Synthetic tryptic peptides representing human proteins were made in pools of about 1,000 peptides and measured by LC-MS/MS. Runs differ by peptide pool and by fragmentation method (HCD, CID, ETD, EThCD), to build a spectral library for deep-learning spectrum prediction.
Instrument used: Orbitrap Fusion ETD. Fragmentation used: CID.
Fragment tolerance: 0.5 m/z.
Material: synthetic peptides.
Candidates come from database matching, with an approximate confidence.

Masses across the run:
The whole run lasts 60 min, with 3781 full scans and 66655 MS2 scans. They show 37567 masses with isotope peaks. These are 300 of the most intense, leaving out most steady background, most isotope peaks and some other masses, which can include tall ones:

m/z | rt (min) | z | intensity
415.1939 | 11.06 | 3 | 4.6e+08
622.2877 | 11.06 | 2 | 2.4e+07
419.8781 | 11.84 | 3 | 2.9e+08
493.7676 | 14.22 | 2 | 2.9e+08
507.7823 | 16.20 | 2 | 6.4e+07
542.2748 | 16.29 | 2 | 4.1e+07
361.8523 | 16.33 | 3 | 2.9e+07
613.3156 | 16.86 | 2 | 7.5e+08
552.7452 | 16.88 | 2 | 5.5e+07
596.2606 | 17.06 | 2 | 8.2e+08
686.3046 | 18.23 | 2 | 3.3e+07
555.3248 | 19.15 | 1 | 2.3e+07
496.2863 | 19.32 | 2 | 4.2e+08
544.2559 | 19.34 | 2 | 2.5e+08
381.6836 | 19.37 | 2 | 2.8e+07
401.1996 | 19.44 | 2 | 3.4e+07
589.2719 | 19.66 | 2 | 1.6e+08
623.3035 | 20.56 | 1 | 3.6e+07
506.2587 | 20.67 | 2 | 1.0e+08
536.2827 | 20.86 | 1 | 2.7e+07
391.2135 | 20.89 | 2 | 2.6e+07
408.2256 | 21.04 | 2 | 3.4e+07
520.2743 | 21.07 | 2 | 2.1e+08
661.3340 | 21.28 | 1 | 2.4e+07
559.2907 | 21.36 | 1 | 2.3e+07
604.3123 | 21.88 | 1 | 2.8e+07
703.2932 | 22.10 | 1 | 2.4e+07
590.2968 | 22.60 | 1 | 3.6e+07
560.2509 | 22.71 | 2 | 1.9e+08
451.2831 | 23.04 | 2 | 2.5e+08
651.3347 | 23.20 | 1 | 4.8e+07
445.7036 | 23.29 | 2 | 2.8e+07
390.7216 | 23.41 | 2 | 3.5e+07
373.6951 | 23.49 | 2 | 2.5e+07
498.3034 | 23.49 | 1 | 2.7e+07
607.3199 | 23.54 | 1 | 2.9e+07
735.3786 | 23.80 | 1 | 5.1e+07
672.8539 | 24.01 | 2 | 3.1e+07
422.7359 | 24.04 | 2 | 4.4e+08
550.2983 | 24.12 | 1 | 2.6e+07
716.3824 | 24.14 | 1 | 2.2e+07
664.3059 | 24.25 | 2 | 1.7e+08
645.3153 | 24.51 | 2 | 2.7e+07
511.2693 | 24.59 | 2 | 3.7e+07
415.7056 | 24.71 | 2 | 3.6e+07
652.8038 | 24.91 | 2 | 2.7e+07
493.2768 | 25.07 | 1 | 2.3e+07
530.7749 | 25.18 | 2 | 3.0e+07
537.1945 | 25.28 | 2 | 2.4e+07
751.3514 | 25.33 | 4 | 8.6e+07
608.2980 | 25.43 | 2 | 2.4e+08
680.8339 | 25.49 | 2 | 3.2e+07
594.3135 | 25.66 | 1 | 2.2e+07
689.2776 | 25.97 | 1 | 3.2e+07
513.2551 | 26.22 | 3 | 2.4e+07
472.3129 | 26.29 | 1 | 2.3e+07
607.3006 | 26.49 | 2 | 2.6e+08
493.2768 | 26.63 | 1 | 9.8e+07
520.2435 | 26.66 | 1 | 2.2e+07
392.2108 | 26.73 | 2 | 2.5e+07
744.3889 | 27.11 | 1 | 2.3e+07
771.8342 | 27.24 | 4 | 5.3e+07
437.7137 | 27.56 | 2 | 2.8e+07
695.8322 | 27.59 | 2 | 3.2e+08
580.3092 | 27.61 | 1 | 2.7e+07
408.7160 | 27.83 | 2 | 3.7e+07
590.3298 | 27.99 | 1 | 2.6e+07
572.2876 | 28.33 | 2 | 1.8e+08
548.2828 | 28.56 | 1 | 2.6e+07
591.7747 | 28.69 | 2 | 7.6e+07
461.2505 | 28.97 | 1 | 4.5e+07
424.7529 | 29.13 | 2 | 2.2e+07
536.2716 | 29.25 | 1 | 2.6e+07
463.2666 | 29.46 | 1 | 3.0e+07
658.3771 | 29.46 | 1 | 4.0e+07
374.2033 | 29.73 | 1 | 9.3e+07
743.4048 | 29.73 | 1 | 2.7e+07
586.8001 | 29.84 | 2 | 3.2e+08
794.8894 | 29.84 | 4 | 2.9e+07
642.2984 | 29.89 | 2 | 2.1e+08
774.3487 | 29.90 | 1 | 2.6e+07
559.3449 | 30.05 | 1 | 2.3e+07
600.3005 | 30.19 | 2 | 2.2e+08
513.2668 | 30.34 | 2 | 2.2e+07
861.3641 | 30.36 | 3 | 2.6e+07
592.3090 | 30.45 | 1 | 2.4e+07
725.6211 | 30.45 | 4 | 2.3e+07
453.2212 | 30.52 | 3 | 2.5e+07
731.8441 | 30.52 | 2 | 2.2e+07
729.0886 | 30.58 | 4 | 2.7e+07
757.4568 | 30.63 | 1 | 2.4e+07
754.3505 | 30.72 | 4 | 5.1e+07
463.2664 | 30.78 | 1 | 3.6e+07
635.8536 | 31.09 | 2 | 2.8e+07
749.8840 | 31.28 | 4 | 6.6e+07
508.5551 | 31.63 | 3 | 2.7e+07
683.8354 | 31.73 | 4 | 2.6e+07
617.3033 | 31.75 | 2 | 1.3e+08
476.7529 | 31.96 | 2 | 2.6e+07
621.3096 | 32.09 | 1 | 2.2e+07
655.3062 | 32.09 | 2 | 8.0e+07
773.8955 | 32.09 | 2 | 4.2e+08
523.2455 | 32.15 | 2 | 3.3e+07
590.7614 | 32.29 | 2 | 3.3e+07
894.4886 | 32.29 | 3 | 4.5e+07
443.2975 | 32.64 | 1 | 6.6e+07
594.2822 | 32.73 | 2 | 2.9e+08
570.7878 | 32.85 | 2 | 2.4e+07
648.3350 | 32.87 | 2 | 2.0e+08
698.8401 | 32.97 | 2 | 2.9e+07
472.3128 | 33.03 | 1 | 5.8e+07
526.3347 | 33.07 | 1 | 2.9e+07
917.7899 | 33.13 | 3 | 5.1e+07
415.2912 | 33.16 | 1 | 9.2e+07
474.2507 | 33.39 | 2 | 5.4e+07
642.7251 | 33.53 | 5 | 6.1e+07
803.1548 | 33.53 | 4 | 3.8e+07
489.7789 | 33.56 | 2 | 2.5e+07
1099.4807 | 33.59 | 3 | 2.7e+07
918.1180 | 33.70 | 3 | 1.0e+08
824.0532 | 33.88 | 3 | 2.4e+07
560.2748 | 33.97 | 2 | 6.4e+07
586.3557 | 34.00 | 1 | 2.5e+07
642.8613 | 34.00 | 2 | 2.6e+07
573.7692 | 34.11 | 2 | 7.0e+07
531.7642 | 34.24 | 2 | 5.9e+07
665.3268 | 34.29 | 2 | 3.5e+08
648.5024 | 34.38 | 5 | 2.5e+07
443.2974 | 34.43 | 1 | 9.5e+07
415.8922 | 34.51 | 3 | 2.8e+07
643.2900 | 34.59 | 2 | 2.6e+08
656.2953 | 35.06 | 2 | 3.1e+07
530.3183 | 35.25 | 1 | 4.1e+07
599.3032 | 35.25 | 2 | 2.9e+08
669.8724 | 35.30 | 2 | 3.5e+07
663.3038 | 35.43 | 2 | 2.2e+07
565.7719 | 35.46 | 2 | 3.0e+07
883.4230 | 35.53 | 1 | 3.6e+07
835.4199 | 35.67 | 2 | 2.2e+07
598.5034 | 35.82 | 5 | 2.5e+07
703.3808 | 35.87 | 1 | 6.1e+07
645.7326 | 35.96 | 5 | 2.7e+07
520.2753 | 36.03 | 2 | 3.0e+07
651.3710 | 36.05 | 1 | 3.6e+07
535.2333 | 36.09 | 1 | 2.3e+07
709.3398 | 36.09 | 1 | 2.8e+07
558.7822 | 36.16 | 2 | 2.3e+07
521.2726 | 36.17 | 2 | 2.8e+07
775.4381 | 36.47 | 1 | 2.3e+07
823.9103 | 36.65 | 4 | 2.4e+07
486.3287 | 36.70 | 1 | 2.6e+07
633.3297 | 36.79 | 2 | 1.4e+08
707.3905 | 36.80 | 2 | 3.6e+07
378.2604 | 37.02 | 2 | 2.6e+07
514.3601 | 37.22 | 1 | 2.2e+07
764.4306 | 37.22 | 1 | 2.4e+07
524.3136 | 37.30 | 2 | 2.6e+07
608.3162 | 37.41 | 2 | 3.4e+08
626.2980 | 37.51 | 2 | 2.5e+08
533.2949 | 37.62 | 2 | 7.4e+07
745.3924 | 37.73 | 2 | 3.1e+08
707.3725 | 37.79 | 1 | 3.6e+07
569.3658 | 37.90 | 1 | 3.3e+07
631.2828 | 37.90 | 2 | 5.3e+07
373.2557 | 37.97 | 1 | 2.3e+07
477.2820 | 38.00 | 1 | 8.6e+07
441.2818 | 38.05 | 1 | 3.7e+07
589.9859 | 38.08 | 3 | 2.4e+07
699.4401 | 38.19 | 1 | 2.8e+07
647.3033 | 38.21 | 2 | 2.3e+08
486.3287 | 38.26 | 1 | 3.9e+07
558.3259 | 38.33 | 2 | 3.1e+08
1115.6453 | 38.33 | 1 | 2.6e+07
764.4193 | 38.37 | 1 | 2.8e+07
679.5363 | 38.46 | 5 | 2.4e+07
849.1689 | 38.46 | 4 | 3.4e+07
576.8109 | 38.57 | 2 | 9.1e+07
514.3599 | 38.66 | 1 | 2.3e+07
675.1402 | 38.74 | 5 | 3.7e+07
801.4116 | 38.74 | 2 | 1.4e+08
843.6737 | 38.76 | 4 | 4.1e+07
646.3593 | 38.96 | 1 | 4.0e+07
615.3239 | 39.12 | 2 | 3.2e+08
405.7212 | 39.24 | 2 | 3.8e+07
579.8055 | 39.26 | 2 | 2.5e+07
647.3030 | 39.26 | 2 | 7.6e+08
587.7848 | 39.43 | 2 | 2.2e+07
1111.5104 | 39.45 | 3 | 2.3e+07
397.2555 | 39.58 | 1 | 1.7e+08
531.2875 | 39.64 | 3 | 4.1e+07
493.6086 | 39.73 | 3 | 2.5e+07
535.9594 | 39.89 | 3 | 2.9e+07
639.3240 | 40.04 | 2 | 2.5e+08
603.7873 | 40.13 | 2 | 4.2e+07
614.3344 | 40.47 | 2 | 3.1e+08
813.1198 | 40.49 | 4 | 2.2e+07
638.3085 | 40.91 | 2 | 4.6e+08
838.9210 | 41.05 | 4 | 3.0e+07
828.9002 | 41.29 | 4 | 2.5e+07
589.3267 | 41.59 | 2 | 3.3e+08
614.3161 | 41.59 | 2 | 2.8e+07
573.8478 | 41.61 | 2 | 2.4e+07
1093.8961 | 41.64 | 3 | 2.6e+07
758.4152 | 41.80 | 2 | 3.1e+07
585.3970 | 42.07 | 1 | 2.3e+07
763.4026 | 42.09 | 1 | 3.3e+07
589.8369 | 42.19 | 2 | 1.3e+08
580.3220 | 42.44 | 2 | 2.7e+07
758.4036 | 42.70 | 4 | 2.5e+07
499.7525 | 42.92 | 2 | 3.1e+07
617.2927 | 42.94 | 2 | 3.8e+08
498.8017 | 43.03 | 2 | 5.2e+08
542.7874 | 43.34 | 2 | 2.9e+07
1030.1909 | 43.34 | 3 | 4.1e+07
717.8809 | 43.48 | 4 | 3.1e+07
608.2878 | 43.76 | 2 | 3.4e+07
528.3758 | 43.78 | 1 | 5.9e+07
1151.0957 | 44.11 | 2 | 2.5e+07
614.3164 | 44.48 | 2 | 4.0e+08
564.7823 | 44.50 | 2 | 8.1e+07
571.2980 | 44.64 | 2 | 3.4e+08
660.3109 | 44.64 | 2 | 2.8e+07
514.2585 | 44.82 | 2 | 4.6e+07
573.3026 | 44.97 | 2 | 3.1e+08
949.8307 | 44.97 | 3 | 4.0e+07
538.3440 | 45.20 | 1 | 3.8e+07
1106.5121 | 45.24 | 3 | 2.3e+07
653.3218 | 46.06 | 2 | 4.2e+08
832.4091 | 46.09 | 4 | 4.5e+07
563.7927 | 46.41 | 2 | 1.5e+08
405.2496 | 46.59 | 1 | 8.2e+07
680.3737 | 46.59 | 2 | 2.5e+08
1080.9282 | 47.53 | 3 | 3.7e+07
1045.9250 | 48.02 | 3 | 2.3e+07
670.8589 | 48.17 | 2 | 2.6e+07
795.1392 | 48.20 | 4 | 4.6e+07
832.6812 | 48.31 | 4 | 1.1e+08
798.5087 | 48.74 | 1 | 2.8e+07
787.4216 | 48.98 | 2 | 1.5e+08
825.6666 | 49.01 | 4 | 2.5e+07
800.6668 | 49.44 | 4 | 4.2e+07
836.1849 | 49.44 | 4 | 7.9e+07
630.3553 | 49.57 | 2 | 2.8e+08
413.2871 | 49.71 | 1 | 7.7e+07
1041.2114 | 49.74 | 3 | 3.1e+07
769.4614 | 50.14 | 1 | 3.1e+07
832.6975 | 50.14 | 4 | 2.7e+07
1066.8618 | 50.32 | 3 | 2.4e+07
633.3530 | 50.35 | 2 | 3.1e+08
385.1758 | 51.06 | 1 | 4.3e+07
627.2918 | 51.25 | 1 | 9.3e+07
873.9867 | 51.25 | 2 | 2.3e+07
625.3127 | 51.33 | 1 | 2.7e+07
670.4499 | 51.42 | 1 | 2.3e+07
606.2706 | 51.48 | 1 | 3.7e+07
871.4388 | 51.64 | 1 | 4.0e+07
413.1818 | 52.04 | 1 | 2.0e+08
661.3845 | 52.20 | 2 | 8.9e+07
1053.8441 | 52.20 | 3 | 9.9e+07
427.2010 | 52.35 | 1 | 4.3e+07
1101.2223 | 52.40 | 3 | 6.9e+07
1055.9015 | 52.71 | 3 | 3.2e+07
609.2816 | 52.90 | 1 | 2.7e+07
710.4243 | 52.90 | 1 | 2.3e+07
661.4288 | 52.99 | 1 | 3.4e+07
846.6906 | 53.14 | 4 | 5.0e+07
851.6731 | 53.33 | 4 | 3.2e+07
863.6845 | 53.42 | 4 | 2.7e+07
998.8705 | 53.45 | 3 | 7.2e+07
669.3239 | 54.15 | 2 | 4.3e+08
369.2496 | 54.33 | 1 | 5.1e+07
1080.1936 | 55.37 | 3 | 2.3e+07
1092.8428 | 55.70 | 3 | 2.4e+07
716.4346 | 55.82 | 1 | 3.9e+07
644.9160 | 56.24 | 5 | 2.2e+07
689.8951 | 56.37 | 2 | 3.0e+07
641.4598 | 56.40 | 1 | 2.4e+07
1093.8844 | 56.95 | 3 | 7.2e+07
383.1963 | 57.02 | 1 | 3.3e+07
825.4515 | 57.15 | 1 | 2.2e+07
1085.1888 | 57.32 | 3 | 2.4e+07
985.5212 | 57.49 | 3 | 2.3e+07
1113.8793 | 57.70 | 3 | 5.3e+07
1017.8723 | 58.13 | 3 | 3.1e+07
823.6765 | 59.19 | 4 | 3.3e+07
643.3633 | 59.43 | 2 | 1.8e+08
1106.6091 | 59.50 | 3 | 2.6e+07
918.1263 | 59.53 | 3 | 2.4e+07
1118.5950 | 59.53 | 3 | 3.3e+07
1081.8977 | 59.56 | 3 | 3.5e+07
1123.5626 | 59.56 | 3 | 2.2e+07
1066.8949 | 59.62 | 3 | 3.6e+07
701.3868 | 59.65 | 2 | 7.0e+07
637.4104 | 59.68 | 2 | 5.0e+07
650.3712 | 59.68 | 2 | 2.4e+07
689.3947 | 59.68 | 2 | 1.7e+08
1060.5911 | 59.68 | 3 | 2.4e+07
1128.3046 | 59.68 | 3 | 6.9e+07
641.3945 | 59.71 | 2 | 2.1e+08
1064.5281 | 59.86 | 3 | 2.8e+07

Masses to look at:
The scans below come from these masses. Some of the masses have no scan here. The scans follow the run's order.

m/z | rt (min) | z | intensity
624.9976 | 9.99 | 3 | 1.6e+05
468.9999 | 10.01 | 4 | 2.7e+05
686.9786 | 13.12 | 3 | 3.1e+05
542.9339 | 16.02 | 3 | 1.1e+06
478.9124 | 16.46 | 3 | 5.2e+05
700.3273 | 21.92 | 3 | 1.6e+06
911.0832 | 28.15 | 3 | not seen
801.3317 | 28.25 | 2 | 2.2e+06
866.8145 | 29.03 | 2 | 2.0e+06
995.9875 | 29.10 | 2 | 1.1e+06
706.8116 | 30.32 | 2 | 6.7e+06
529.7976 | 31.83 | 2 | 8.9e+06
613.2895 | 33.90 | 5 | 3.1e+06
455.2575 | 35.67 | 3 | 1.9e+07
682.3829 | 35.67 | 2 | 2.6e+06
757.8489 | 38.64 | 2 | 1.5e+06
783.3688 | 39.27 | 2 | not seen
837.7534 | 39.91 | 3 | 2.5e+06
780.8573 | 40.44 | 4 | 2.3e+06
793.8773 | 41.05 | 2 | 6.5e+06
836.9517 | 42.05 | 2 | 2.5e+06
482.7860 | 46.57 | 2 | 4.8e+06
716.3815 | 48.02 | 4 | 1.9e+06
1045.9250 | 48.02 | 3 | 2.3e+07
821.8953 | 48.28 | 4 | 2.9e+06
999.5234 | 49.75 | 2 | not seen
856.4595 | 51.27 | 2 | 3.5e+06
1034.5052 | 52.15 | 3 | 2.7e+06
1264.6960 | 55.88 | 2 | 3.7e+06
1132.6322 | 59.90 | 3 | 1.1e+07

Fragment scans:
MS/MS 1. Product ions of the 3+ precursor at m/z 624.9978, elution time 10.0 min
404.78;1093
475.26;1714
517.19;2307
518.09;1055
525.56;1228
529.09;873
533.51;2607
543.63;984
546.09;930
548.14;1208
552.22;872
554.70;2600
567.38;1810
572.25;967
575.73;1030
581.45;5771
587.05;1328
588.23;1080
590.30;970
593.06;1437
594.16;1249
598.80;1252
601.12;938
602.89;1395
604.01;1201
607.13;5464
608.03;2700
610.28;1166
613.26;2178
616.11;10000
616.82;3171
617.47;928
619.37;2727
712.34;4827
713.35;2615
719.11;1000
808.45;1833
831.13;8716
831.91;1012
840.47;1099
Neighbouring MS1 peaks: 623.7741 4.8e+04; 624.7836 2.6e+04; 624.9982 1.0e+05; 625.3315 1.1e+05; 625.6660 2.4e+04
Peptide call: LVSHRSQPQQPSQPQR (0.90)
Identified fragments:
ion	m/z
b7²⁺	404.78
b9²⁺	517.19
y9²⁺	533.51
b10²⁺	581.45
y6	712.34
y6 M+1	713.35
y12²⁺	719.11
b7	808.45
y14²⁺	831.13
y7	840.47

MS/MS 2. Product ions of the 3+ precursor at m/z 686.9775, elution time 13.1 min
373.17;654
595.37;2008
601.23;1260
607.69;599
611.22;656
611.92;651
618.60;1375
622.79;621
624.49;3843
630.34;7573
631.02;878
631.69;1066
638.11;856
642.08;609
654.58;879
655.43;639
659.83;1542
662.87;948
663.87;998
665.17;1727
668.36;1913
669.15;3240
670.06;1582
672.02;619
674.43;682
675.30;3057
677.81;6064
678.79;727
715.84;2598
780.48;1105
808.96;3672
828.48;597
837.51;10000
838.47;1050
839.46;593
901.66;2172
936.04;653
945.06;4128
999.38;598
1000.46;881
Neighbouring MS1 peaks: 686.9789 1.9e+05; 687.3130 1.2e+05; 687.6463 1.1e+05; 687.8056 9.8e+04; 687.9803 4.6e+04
Peptide call: GLSQGGETC(cam)QQGC(cam)PGRNPR (0.90)
Identified fragments:
ion	m/z
a7 or y16³⁺	601.23
b7-H2O	611.22
y17³⁺	630.34
y11²⁺	665.17
y18³⁺	668.36
y12²⁺	715.84
y13²⁺	780.48
y14²⁺	808.96
y15²⁺ or b16²⁺	837.51
y16²⁺	901.66
y17-H2O²⁺	936.04
y17²⁺	945.06
b10-H2O	1000.46

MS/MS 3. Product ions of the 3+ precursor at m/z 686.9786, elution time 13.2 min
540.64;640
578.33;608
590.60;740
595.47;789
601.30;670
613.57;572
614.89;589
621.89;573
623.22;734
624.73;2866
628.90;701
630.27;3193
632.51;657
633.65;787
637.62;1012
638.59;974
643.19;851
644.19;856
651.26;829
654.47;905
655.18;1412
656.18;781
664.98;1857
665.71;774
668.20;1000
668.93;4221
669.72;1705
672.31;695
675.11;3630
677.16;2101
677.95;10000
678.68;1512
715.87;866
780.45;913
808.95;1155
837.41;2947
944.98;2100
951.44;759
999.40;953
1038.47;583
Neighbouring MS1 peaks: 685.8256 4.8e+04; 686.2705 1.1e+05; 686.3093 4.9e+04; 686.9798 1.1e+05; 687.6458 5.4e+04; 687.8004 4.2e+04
The same precursor as scan 2 and at about the same time. The peaks in common include scan 2's y12²⁺, y13²⁺, y14²⁺, y17²⁺, y17³⁺ and y18³⁺.
Peptide call: GLSQGGETC(cam)QQGC(cam)PGRNPR (0.90)
Identified fragments:
ion	m/z
y17³⁺	630.27
y18³⁺	668.20
y12²⁺	715.87
y13²⁺	780.45
y14²⁺	808.95
y15²⁺ or b16²⁺	837.41
y17²⁺	944.98

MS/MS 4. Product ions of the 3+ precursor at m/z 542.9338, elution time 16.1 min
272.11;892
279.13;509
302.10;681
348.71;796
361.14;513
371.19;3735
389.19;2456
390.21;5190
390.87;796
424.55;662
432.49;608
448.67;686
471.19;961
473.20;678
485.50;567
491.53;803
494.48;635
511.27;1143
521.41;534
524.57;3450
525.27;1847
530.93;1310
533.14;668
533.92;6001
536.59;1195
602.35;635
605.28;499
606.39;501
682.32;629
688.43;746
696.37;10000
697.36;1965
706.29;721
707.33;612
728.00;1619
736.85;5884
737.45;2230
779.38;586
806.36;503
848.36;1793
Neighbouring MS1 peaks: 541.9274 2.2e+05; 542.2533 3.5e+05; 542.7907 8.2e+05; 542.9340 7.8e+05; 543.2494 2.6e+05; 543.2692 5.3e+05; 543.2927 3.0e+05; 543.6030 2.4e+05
Peptide call: GPPTAGHTEPPSEPPR (0.90)
Identified fragments:
ion	m/z
y2	272.11
y7²⁺	390.21
b10²⁺	473.20
y14³⁺	491.53
y11²⁺	602.35
y6	682.32
y13²⁺	688.43
y14-H2O²⁺	728.00
y14²⁺	736.85
y7	779.38
b9	848.36

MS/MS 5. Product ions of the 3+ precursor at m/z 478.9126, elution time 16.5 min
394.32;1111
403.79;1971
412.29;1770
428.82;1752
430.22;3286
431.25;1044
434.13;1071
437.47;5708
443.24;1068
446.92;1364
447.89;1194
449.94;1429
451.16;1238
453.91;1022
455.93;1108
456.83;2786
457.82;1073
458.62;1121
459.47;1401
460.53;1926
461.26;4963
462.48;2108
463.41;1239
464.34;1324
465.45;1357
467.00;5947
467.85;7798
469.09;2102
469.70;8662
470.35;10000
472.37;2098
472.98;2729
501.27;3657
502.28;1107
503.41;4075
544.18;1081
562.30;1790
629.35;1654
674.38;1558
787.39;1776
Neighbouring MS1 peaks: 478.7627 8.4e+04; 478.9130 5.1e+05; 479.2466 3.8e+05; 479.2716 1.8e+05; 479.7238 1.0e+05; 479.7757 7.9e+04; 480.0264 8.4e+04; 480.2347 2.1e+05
Peptide call: HVHSTPFQAGTPR (0.90)
Identified fragments:
ion	m/z
b7²⁺	403.79
y4-H2O	412.29
y4	430.22
y4 M+1	431.25
y8²⁺	437.47
b4-H2O	443.24
b4	461.26
b8²⁺	467.85
y5	501.27
y5 M+1	502.28
b9²⁺	503.41
b5	562.30
y6	629.35

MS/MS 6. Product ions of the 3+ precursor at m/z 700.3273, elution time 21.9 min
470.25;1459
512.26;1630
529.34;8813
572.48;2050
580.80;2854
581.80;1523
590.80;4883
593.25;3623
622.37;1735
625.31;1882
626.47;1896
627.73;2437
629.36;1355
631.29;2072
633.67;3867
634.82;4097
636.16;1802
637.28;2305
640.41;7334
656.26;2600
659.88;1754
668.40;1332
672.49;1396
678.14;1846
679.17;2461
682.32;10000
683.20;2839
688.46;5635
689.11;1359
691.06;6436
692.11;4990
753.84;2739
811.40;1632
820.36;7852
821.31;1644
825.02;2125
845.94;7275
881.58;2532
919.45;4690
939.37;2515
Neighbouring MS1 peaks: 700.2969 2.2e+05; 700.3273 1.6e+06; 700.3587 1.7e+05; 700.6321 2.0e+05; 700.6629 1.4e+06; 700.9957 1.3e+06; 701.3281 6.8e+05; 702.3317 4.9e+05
Peptide call: PEHC(cam)LSGPSSQVQVDTTEK (0.90)
Identified fragments:
ion	m/z
b11²⁺	590.80
y5	593.25
b12-H2O²⁺	631.29
b5	637.28
b12²⁺	640.41
y12²⁺	659.88
y13²⁺	688.46
b14²⁺	753.84
b15²⁺	811.40
y7	820.36
y7 M+1	821.31
y8	919.45

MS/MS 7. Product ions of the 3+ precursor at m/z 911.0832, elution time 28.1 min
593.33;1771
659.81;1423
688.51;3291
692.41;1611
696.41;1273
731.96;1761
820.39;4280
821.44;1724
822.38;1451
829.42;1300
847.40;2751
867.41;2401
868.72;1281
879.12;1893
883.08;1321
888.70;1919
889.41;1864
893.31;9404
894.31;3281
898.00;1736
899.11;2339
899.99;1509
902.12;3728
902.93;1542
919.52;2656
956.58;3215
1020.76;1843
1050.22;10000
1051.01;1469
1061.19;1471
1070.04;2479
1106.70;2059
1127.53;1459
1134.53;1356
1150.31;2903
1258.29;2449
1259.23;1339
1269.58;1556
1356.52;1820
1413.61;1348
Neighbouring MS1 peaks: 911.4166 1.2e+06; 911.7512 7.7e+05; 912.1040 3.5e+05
Relative to scan 6, the neutral mass is about 632.27 Da heavier. The peaks in common include that scan's y5, y7, y8, y12²⁺ and y13²⁺. Shifted by that mass, divided by the ion's charge: scan 6's b5 to 1269.58 (b11 here), b12²⁺ to 956.58 (b18²⁺ here), b14²⁺ to 1070.04 (b20²⁺ here), b15²⁺ to 1127.53 (b21²⁺ here).
Peptide call: SESESLPEHC(cam)LSGPSSQVQVDTTEK (0.99)
Identified fragments:
ion	m/z
y5	593.33
y12²⁺	659.81
y13²⁺	688.51
y6	692.41
y14²⁺	731.96
y7	820.39
y7 M+1	821.44
y16²⁺	868.72
b17-H2O²⁺	898.00
y8	919.52
b18²⁺	956.58
b19²⁺	1020.76
y19²⁺	1050.22
b20-H2O²⁺	1061.19
b20²⁺	1070.04
y20²⁺	1106.70
b21²⁺	1127.53
y10	1134.53
y21²⁺	1150.31
y23²⁺	1258.29
b11	1269.58
b12	1356.52
b13	1413.61

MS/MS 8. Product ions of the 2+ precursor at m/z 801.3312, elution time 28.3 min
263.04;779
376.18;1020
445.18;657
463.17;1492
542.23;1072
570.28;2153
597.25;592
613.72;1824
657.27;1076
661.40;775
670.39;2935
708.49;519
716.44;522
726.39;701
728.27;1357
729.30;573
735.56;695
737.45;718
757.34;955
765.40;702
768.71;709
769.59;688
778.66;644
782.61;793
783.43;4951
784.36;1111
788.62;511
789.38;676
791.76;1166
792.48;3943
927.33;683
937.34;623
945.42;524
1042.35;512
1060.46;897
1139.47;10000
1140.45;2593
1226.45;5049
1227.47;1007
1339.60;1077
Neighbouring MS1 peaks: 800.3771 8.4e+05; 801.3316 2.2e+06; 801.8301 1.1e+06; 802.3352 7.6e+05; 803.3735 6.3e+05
Peptide call: MMLSPDQAADSDHPS (0.99)
Identified fragments:
ion	m/z
b2	263.04
b3	376.18
b4-H2O	445.18
b4	463.17
y5 or b5-H2O	542.23
y11²⁺	570.28
y12²⁺	613.72
y6 or b6-H2O	657.27
y13-H2O²⁺	661.40
y13²⁺	670.39
y7	728.27
y7 M+1	729.30
p-H2O²⁺	792.48
b9	945.42
b10	1060.46
y11	1139.47
y11 M+1	1140.45
y12	1226.45
y12 M+1	1227.47
y13	1339.60

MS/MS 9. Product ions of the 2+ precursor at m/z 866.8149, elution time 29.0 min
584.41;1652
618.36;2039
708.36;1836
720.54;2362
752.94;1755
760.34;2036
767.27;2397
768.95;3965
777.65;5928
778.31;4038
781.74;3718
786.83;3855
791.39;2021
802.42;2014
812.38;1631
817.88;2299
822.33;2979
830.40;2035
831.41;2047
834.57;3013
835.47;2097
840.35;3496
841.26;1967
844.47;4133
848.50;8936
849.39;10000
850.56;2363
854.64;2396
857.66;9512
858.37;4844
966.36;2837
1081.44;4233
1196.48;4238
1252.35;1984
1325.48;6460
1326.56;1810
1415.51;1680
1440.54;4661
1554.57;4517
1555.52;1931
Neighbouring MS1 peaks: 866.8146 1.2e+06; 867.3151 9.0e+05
Peptide call: GLFYHC(cam)STDDEDNC(cam) (0.99)
Identified fragments:
ion	m/z
b5	618.36
y11²⁺	708.36
b6-H2O	760.34
y6	767.27
b6	778.31
y12²⁺	781.74
p-H2O²⁺	857.66
b8	966.36
b9	1081.44
b10	1196.48
y10	1252.35
b11	1325.48
b11 M+1	1326.56
y11	1415.51
b12	1440.54
b13	1554.57
b13 M+1	1555.52

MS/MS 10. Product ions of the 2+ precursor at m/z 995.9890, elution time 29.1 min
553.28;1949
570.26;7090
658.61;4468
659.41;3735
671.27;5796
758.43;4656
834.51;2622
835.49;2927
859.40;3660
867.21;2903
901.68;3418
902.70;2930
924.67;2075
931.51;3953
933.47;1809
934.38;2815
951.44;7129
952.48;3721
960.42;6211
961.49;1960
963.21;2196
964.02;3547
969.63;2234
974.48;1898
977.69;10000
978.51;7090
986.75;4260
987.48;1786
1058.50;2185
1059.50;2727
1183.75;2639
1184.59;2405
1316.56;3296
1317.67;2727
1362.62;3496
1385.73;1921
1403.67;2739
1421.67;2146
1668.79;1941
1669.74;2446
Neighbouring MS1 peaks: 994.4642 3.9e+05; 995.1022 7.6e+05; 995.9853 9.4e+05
Peptide call: SVANSGLSDSLTTSTPRPSN (0.90)
Identified fragments:
ion	m/z
y5-NH3	553.28
y5	570.26
y6	671.27
y7	758.43
y8	859.40
y9	960.42
y9 M+1	961.49
p-H2O²⁺	986.75
y13	1362.62
b15-H2O	1403.67
b15	1421.67

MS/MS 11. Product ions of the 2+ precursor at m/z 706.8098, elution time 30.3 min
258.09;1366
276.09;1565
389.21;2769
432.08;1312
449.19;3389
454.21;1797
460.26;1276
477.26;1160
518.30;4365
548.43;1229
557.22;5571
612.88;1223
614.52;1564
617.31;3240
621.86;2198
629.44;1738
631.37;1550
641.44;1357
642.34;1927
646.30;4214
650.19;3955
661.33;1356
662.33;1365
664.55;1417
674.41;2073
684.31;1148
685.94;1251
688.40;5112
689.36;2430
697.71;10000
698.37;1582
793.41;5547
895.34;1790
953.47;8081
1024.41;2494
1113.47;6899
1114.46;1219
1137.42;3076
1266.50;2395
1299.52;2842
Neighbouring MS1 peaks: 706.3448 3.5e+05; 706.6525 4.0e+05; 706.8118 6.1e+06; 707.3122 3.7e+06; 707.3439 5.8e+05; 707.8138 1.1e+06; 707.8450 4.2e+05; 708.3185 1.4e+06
Peptide call: IGEC(cam)C(cam)FQEIEK (0.99)
Identified fragments:
ion	m/z
y2-H2O	258.09
y2	276.09
y3	389.21
b4	460.26
y7²⁺	477.26
y4	518.30
y8-H2O²⁺	548.43
y8²⁺	557.22
y9-H2O²⁺	612.88
y9²⁺	621.86
y10-H2O²⁺	641.44
y5	646.30
y10²⁺	650.19
p-H2O²⁺	697.71
y6	793.41
b7	895.34
y7	953.47
b8	1024.41
y8	1113.47
y8 M+1	1114.46
b9	1137.42
b10	1266.50
y10	1299.52

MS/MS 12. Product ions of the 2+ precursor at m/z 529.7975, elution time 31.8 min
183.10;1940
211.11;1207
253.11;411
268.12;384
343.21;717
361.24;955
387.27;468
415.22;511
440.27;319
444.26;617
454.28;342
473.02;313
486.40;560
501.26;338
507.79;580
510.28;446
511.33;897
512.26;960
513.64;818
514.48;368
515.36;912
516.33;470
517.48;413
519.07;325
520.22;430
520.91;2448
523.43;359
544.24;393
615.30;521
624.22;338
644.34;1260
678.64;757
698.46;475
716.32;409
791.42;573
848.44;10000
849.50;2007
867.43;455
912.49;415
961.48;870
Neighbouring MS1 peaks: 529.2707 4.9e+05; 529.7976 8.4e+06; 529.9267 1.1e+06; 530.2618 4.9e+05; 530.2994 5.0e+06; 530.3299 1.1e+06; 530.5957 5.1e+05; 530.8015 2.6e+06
Peptide call: PIGFEATPVK (0.99)
Identified fragments:
ion	m/z
a2	183.10
b2	211.11
b3	268.12
y3	343.21
a4	387.27
b4	415.22
y4	444.26
y5	515.36
p-H2O²⁺	520.91
b5	544.24
b6	615.30
y6	644.34
b7-H2O	698.46
b7	716.32
y7	791.42
y8	848.44
y8 M+1	849.50
b9	912.49
y9	961.48

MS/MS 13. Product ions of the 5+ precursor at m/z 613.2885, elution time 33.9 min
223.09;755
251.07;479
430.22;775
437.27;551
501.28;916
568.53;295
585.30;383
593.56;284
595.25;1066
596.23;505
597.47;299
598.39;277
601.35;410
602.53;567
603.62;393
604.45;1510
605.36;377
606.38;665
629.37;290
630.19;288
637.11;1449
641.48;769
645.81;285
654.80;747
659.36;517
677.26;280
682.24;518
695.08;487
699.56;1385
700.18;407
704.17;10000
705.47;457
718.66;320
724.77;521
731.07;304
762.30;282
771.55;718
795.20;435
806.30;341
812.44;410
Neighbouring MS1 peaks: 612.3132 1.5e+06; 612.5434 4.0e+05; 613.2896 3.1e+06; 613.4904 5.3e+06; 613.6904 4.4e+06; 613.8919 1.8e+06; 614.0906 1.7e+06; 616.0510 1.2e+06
Peptide call: LKTHQHHNPNEAEQC(cam)GTNSSQRLC(cam)SK via the M+1 peak (0.60); alternatively none of these (0.40)
Identified fragments:
ion	m/z
b10-H2O²⁺	595.25
b10²⁺	604.45
y12²⁺	699.56
b12²⁺	704.17

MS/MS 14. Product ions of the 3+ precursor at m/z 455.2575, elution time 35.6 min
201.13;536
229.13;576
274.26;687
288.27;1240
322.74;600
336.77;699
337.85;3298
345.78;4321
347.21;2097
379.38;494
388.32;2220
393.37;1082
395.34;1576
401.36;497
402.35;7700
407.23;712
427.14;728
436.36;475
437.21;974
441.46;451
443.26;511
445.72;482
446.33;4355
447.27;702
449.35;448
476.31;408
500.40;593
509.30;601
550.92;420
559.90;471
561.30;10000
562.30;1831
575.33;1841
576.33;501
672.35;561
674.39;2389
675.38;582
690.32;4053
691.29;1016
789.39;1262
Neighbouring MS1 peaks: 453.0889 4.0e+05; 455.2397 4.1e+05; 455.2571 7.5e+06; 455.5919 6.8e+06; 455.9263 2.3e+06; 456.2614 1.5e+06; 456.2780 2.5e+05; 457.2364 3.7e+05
Peptide call: GIHVPADLDVTVK (0.99)
Identified fragments:
ion	m/z
y2-NH3	229.13
b6²⁺	288.27
y6²⁺	337.85
b7²⁺	345.78
y3	347.21
b8-H2O²⁺	393.37
y7²⁺	395.34
b8²⁺	402.35
b4	407.23
y4	446.33
y4 M+1	447.27
a5	476.31
b10²⁺	509.30
b11²⁺	559.90
y5	561.30
y5 M+1	562.30
b6	575.33
b6 M+1	576.33
b7-H2O	672.35
y6	674.39
y6 M+1	675.38
b7	690.32
b7 M+1	691.29
y7	789.39

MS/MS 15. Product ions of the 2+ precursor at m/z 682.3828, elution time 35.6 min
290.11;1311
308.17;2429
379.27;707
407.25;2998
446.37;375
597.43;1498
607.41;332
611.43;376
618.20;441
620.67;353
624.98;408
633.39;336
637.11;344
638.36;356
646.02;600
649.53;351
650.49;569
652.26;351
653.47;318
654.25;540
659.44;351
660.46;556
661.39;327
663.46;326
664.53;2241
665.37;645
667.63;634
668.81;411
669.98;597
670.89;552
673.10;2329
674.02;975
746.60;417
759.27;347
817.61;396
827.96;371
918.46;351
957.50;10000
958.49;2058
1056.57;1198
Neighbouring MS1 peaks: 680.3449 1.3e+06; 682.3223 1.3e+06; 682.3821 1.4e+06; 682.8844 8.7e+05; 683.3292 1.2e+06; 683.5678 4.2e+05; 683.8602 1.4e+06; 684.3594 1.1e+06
Peptide call: GIHVPADLDVTVK (0.99)
Identified fragments:
ion	m/z
b3-H2O	290.11
b3	308.17
a4	379.27
b4	407.25
y4	446.37
y11²⁺	597.43
p-H2O²⁺	673.10
b9	918.46
y9	957.50
y9 M+1	958.49
y10	1056.57

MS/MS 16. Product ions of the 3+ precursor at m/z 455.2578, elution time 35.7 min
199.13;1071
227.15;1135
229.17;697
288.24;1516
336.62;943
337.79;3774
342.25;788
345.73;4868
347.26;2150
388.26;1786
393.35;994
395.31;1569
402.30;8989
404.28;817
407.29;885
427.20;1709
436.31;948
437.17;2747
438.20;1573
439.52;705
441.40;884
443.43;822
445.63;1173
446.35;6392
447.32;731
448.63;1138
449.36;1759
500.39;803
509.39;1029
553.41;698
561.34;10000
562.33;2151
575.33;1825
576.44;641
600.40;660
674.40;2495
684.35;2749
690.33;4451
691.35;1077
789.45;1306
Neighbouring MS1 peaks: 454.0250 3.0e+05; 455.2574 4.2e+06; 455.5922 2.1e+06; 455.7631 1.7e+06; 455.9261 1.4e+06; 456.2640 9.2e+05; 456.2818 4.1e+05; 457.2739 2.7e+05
The same precursor as scan 14 and at about the same time. Shared peaks include scan 14's b10²⁺, y3, y4, y5, y6, y6²⁺, y7 and y7²⁺.
Peptide call: GIHVPADLDVTVK (0.99)
Identified fragments:
ion	m/z
y2-NH3	229.17
b6²⁺	288.24
y6²⁺	337.79
b7²⁺	345.73
y3	347.26
b8-H2O²⁺	393.35
y7²⁺	395.31
b8²⁺	402.30
b4	407.29
y12³⁺	436.31
y4	446.35
y4 M+1	447.32
p-H2O³⁺	449.36
b10-H2O²⁺	500.39
b10²⁺	509.39
y5	561.34
y5 M+1	562.33
b6	575.33
b6 M+1	576.44
b12-H2O²⁺	600.40
y6	674.40
b7	690.33
b7 M+1	691.35
y7	789.45

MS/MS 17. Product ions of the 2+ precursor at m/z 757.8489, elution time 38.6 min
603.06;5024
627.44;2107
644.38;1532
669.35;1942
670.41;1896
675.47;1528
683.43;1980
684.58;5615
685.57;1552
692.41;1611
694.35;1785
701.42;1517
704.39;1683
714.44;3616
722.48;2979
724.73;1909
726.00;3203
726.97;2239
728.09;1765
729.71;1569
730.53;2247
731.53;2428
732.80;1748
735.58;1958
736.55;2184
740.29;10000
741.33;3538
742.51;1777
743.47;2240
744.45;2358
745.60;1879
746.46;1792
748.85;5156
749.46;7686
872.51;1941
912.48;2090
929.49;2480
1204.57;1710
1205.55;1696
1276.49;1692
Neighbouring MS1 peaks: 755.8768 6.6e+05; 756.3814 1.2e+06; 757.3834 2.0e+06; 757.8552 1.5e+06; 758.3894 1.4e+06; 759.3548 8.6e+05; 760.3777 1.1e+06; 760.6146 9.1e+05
Peptide call: THLYFLHYEYE (0.95)
Identified fragments:
ion	m/z
y4 or b9²⁺	603.06
b5-H2O	644.38
b10²⁺	684.58
y5	740.29
y5 M+1	741.33
p-H2O²⁺	748.85
b7	912.48
b9	1204.57
y9	1276.49

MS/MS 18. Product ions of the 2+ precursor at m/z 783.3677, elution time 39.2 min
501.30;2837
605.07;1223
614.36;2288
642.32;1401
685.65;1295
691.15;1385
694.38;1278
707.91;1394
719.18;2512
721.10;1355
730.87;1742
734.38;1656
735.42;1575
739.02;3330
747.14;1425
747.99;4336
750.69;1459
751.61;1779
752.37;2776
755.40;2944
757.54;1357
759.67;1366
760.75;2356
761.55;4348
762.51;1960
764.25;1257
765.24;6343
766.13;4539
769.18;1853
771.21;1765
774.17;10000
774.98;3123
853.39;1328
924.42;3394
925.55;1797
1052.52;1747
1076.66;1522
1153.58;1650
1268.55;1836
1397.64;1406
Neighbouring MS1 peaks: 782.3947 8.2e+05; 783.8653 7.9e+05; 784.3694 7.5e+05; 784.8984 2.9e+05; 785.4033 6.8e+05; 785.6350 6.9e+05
Peptide call: APEDTQYFLYYR (0.99)
Identified fragments:
ion	m/z
y3	501.30
y4	614.36
b6	642.32
y11-H2O²⁺	739.02
y11²⁺	747.99
y5	761.55
y5 M+1	762.51
p-H2O²⁺	774.17
y6	924.42
y6 M+1	925.55
y7	1052.52
y8	1153.58
y9	1268.55
y10	1397.64

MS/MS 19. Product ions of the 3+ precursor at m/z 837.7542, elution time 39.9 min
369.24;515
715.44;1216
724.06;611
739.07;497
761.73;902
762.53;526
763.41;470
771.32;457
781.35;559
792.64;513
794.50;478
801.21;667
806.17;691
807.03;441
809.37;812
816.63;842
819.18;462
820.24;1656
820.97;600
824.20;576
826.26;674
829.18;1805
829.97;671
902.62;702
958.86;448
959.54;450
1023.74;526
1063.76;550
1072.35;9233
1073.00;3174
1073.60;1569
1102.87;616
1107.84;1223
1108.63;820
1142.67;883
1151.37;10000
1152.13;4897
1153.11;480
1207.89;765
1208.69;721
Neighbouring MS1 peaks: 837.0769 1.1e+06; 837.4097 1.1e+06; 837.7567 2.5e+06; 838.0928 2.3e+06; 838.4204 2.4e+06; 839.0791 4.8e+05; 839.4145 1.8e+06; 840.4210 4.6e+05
Peptide call: PLSAPELELDQAGENSVANWRSK (0.90)
Identified fragments:
ion	m/z
b4	369.24
y13²⁺	724.06
y21-H2O³⁺ or y6	761.73
y14²⁺	781.35
a8	809.37
y15-H2O²⁺	829.18
y18²⁺	1023.74
y19²⁺	1072.35
y20²⁺	1107.84
y21²⁺	1151.37
y22²⁺	1207.89

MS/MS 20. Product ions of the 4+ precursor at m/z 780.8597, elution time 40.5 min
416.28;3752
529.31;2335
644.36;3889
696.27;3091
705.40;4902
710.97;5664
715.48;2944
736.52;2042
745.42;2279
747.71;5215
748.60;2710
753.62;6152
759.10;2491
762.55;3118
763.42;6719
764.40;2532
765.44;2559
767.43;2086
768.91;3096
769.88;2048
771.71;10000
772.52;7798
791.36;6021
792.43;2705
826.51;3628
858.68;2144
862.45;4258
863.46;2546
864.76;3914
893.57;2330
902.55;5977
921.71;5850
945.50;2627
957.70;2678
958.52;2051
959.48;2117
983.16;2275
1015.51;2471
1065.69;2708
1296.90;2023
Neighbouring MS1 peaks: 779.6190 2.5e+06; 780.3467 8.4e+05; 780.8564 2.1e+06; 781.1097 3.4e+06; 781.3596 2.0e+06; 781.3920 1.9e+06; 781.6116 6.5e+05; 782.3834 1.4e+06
Peptide call: DIRDNVIHYDDEGGGEEDTQAFDIGALR (0.99)
Identified fragments:
ion	m/z
y4	416.28
y5	529.31
y6	644.36
b6-NH3	696.27
b19³⁺	710.97
b20³⁺	753.62
y7	791.36
y7 M+1	792.43
b7 or b22³⁺	826.51
y8	862.45
y8 M+1	863.46
b23³⁺	864.76
b16²⁺	893.57
b24³⁺	902.55
b25³⁺	921.71
b8-H2O	945.50
b18²⁺	1015.51
b23²⁺	1296.90

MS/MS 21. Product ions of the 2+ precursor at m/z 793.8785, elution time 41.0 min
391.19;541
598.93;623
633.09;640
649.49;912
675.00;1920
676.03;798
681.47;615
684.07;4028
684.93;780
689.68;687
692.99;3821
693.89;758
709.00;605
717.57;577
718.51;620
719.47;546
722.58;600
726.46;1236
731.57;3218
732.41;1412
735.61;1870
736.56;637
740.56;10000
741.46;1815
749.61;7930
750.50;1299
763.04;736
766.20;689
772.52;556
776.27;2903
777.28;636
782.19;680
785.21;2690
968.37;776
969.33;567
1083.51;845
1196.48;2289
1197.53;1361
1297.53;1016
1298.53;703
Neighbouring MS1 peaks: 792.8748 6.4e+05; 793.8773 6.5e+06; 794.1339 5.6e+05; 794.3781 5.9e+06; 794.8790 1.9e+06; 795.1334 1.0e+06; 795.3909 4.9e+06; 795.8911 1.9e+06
Peptide call: GNHLC(cam)GSELDITSLA (0.99)
Identified fragments:
ion	m/z
y4	391.19
b12²⁺	649.49
b13²⁺	692.99
b7	726.46
y7	732.41
b14-H2O²⁺	740.56
b14²⁺	749.61
b9	968.37
b9 M+1	969.33
b10	1083.51
b11	1196.48
b11 M+1	1197.53
b12	1297.53
b12 M+1	1298.53

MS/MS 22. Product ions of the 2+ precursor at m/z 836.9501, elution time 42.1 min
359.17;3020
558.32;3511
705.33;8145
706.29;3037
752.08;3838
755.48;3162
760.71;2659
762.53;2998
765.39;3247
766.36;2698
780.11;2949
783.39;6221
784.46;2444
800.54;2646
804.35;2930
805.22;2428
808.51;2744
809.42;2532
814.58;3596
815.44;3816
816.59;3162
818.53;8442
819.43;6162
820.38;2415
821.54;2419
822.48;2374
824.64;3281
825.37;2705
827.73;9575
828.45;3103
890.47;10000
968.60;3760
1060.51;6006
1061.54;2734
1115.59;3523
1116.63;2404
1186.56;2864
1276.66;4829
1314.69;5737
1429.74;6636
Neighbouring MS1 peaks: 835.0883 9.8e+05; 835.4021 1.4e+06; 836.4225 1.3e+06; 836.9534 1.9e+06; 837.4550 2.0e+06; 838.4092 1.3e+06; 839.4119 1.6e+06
Peptide call: AVLISEGLGQFAQDPK (0.99)
Identified fragments:
ion	m/z
y3	359.17
y5	558.32
y6	705.33
y6 M+1	706.29
y14²⁺	752.08
b8-H2O	765.39
b8	783.39
b8 M+1	784.46
p-H2O²⁺	827.73
y8	890.47
b10	968.60
y10	1060.51
y10 M+1	1061.54
b11	1115.59
b11 M+1	1116.63
b12	1186.56
y12	1276.66
b13	1314.69
b14	1429.74

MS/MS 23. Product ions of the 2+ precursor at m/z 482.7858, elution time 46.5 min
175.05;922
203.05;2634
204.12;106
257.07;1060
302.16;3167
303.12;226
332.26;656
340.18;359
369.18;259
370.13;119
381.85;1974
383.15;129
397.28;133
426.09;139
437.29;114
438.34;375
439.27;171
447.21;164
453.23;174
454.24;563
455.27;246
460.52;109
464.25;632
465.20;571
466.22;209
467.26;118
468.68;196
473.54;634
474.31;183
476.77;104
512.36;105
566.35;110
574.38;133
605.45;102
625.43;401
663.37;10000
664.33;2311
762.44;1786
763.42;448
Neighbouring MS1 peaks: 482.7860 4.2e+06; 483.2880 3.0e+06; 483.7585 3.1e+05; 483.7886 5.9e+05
Peptide call: AMVPLLHIA (0.99)
Identified fragments:
ion	m/z
a2	175.05
b2 or y2	203.05
b3	302.16
y6²⁺	332.26
y3	340.18
y7²⁺ or b7²⁺	381.85
b6	625.43
y6	663.37
y6 M+1	664.33
y7 or b7	762.44

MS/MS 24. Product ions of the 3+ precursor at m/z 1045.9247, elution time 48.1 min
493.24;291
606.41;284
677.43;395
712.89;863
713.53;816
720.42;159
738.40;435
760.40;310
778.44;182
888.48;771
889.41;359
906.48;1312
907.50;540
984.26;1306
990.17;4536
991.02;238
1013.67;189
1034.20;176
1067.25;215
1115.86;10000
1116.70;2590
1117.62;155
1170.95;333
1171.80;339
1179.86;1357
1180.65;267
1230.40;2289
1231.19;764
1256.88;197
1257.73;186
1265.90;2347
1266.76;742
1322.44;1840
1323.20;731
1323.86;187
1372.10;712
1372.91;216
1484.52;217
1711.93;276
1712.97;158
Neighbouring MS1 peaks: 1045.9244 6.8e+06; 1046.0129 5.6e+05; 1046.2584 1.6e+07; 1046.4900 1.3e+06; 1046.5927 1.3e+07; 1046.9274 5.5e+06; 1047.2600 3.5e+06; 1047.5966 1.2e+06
Peptide call: PAPQVLATQPPLWQALPPPPPLRQAPQAR (0.90)
Identified fragments:
ion	m/z
b5	493.24
b6	606.41
b7	677.43
y13²⁺	712.89
b8	778.44
b9-H2O	888.48
b9	906.48
b9 M+1	907.50
y27-H2O³⁺ or y27-NH3³⁺	984.26
y27³⁺	990.17
y19²⁺	1067.25
y20²⁺	1115.86
y21²⁺	1179.86
y22²⁺	1230.40
y23²⁺	1265.90
y24²⁺	1322.44
y25²⁺	1372.10
y27²⁺	1484.52
b16	1711.93
b16 M+1	1712.97

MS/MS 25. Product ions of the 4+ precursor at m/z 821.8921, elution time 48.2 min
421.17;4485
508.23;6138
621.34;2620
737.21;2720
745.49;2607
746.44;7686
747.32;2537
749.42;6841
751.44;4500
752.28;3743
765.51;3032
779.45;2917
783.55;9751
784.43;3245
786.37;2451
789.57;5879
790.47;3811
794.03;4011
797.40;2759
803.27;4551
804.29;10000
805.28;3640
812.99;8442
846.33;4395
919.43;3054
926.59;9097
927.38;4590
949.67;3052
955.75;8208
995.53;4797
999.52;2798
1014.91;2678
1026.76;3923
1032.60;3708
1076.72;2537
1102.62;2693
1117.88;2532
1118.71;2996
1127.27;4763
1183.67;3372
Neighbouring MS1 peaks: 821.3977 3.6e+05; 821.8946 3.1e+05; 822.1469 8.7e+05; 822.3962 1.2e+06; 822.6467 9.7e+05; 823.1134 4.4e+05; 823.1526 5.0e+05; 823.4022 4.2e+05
Peptide call: HLYFLHYEYEPAADSTDVTLVAQLSMDR (0.90)
Identified fragments:
ion	m/z
y3	421.17
y4	508.23
y5	621.34
y6	749.42
b20³⁺	789.57
b22³⁺	846.33
y8	919.43
b24³⁺	926.59
b25³⁺	955.75
b26³⁺	999.52
b17²⁺	1026.76
y9	1032.60
b18²⁺	1076.72
b19-H2O²⁺	1117.88
b19²⁺	1127.27
b20²⁺	1183.67

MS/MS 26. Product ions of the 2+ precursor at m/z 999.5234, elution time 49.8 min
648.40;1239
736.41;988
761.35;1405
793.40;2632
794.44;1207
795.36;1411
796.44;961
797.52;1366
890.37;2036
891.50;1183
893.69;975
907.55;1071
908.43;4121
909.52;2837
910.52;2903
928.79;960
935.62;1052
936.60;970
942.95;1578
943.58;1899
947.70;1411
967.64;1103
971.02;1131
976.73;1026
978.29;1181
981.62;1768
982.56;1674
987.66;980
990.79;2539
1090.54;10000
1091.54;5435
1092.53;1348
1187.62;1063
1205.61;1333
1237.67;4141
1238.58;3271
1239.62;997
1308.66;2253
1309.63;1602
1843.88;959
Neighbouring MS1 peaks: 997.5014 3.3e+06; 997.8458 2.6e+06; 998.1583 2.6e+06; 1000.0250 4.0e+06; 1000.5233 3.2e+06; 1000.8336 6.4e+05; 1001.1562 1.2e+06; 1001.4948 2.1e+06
Peptide call: IPGTSAYAFPSLGPVALAEH (0.90)
Identified fragments:
ion	m/z
y7	736.41
b8	761.35
y8	793.40
y8 M+1	794.44
b9-H2O	890.37
b9-H2O M+1	891.50
b9	908.43
b9 M+1	909.52
y19²⁺	942.95
p-H2O²⁺	990.79
y11	1090.54
y11 M+1	1091.54
b11	1092.53
b12-H2O	1187.62
b12	1205.61
y12	1237.67
y12 M+1	1238.58
y13	1308.66
y13 M+1	1309.63

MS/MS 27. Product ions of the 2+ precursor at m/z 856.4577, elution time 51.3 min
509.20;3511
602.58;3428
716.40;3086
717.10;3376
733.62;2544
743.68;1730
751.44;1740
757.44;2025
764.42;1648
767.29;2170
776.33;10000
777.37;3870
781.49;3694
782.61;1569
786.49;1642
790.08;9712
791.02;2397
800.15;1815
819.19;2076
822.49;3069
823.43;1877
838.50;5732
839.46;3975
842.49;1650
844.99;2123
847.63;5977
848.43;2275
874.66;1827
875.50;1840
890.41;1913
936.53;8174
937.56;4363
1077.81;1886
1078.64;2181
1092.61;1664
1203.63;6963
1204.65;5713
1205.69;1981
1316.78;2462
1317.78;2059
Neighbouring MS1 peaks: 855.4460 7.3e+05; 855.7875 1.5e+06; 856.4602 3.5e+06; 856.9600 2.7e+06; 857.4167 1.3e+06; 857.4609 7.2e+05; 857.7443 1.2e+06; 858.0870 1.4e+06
Peptide call: VVLHPLYNPGILDFD (0.99)
Identified fragments:
ion	m/z
y4	509.20
b11²⁺	602.58
b13²⁺	716.40
y13²⁺	757.44
y7	776.33
y7 M+1	777.37
b14²⁺	790.08
b7	822.49
b7 M+1	823.43
p-H2O²⁺	847.63
y8	890.41
b8	936.53
b8 M+1	937.56
b11	1203.63
b11 M+1	1204.65
b12	1316.78
b12 M+1	1317.78

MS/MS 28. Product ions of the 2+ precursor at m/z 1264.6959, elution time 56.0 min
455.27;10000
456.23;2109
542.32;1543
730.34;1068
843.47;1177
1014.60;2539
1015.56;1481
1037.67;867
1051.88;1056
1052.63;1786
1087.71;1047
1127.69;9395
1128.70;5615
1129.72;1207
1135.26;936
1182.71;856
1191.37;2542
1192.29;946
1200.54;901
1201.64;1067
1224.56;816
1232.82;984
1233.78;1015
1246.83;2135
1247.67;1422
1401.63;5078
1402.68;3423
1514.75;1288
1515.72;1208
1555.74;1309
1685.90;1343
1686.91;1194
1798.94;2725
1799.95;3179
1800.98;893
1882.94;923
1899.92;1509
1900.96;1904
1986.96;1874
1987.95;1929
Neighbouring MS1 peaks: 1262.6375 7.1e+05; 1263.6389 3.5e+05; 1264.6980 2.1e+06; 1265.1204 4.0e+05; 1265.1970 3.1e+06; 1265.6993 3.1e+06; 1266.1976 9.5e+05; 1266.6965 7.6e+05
Peptide call: IQLAPAVHLALPTC(cam)SLLTSSPPLE (0.90)
Identified fragments:
ion	m/z
y4	455.27
y4 M+1	456.23
y5	542.32
y7	730.34
y8	843.47
b10	1014.60
b10 M+1	1015.56
b20²⁺	1037.67
y20²⁺	1051.88
y21²⁺	1087.71
b11	1127.69
b11 M+1	1128.70
b23²⁺	1191.37
y13	1401.63
y13 M+1	1402.68
y14	1514.75
y14 M+1	1515.72
b15-NH3	1555.74
b16	1685.90
b16 M+1	1686.91
b17	1798.94
b17 M+1	1799.95
b18-NH3	1882.94
b18	1899.92
b18 M+1	1900.96
b19	1986.96
b19 M+1	1987.95

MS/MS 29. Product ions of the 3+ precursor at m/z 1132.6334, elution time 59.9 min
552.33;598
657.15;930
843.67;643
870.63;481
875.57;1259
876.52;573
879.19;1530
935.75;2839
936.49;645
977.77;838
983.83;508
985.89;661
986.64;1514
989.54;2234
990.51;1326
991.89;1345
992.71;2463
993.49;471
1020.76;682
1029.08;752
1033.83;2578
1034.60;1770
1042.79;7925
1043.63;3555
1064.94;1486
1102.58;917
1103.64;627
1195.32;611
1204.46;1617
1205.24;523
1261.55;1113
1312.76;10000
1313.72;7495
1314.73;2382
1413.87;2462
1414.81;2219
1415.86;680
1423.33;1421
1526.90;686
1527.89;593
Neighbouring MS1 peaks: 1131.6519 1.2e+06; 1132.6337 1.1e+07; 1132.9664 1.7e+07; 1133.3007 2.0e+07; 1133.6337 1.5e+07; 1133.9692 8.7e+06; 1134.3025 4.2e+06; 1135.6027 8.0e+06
Peptide call: ADLPLDFHIMGNVVYAILTPILNPLIYTLR (0.90)
Identified fragments:
ion	m/z
y4	552.33
y11²⁺	657.15
b15²⁺	843.67
y7	875.57
y7 M+1	876.52
b16²⁺	879.19
b17²⁺	935.75
y8	989.54
y8 M+1	990.51
b18²⁺	991.89
b19²⁺	1042.79
y9	1102.58
y9 M+1	1103.64
b22-H2O²⁺	1195.32
b22²⁺	1204.46
b23²⁺	1261.55
y11	1312.76
y11 M+1	1313.72
y12	1413.87
y12 M+1	1414.81
y13	1526.90
y13 M+1	1527.89

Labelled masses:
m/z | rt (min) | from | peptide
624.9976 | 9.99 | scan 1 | LVSHRSQPQQPSQPQR
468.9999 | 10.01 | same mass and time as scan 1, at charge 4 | LVSHRSQPQQPSQPQR
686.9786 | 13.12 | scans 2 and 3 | GLSQGGETC(cam)QQGC(cam)PGRNPR
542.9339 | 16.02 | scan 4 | GPPTAGHTEPPSEPPR
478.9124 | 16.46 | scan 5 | HVHSTPFQAGTPR
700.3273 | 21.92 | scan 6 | PEHC(cam)LSGPSSQVQVDTTEK
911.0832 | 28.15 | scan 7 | SESESLPEHC(cam)LSGPSSQVQVDTTEK
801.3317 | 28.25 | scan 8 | MMLSPDQAADSDHPS
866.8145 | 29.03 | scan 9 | GLFYHC(cam)STDDEDNC(cam)
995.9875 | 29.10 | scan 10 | SVANSGLSDSLTTSTPRPSN
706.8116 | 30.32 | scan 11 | IGEC(cam)C(cam)FQEIEK
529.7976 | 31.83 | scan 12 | PIGFEATPVK
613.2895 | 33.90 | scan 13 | LKTHQHHNPNEAEQC(cam)GTNSSQRLC(cam)SK via the M+1 peak (uncertain)
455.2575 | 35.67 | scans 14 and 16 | GIHVPADLDVTVK
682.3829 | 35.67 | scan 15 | GIHVPADLDVTVK
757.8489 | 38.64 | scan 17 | THLYFLHYEYE
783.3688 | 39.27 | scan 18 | APEDTQYFLYYR
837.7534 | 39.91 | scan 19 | PLSAPELELDQAGENSVANWRSK
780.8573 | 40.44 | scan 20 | DIRDNVIHYDDEGGGEEDTQAFDIGALR
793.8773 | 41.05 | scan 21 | GNHLC(cam)GSELDITSLA
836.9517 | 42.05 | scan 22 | AVLISEGLGQFAQDPK
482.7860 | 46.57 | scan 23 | AMVPLLHIA
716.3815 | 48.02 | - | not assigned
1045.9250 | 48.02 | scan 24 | PAPQVLATQPPLWQALPPPPPLRQAPQAR
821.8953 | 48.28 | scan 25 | HLYFLHYEYEPAADSTDVTLVAQLSMDR
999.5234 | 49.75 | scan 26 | IPGTSAYAFPSLGPVALAEH
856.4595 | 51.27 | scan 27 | VVLHPLYNPGILDFD
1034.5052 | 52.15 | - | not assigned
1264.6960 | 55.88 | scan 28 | IQLAPAVHLALPTC(cam)SLLTSSPPLE
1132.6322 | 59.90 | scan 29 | ADLPLDFHIMGNVVYAILTPILNPLIYTLR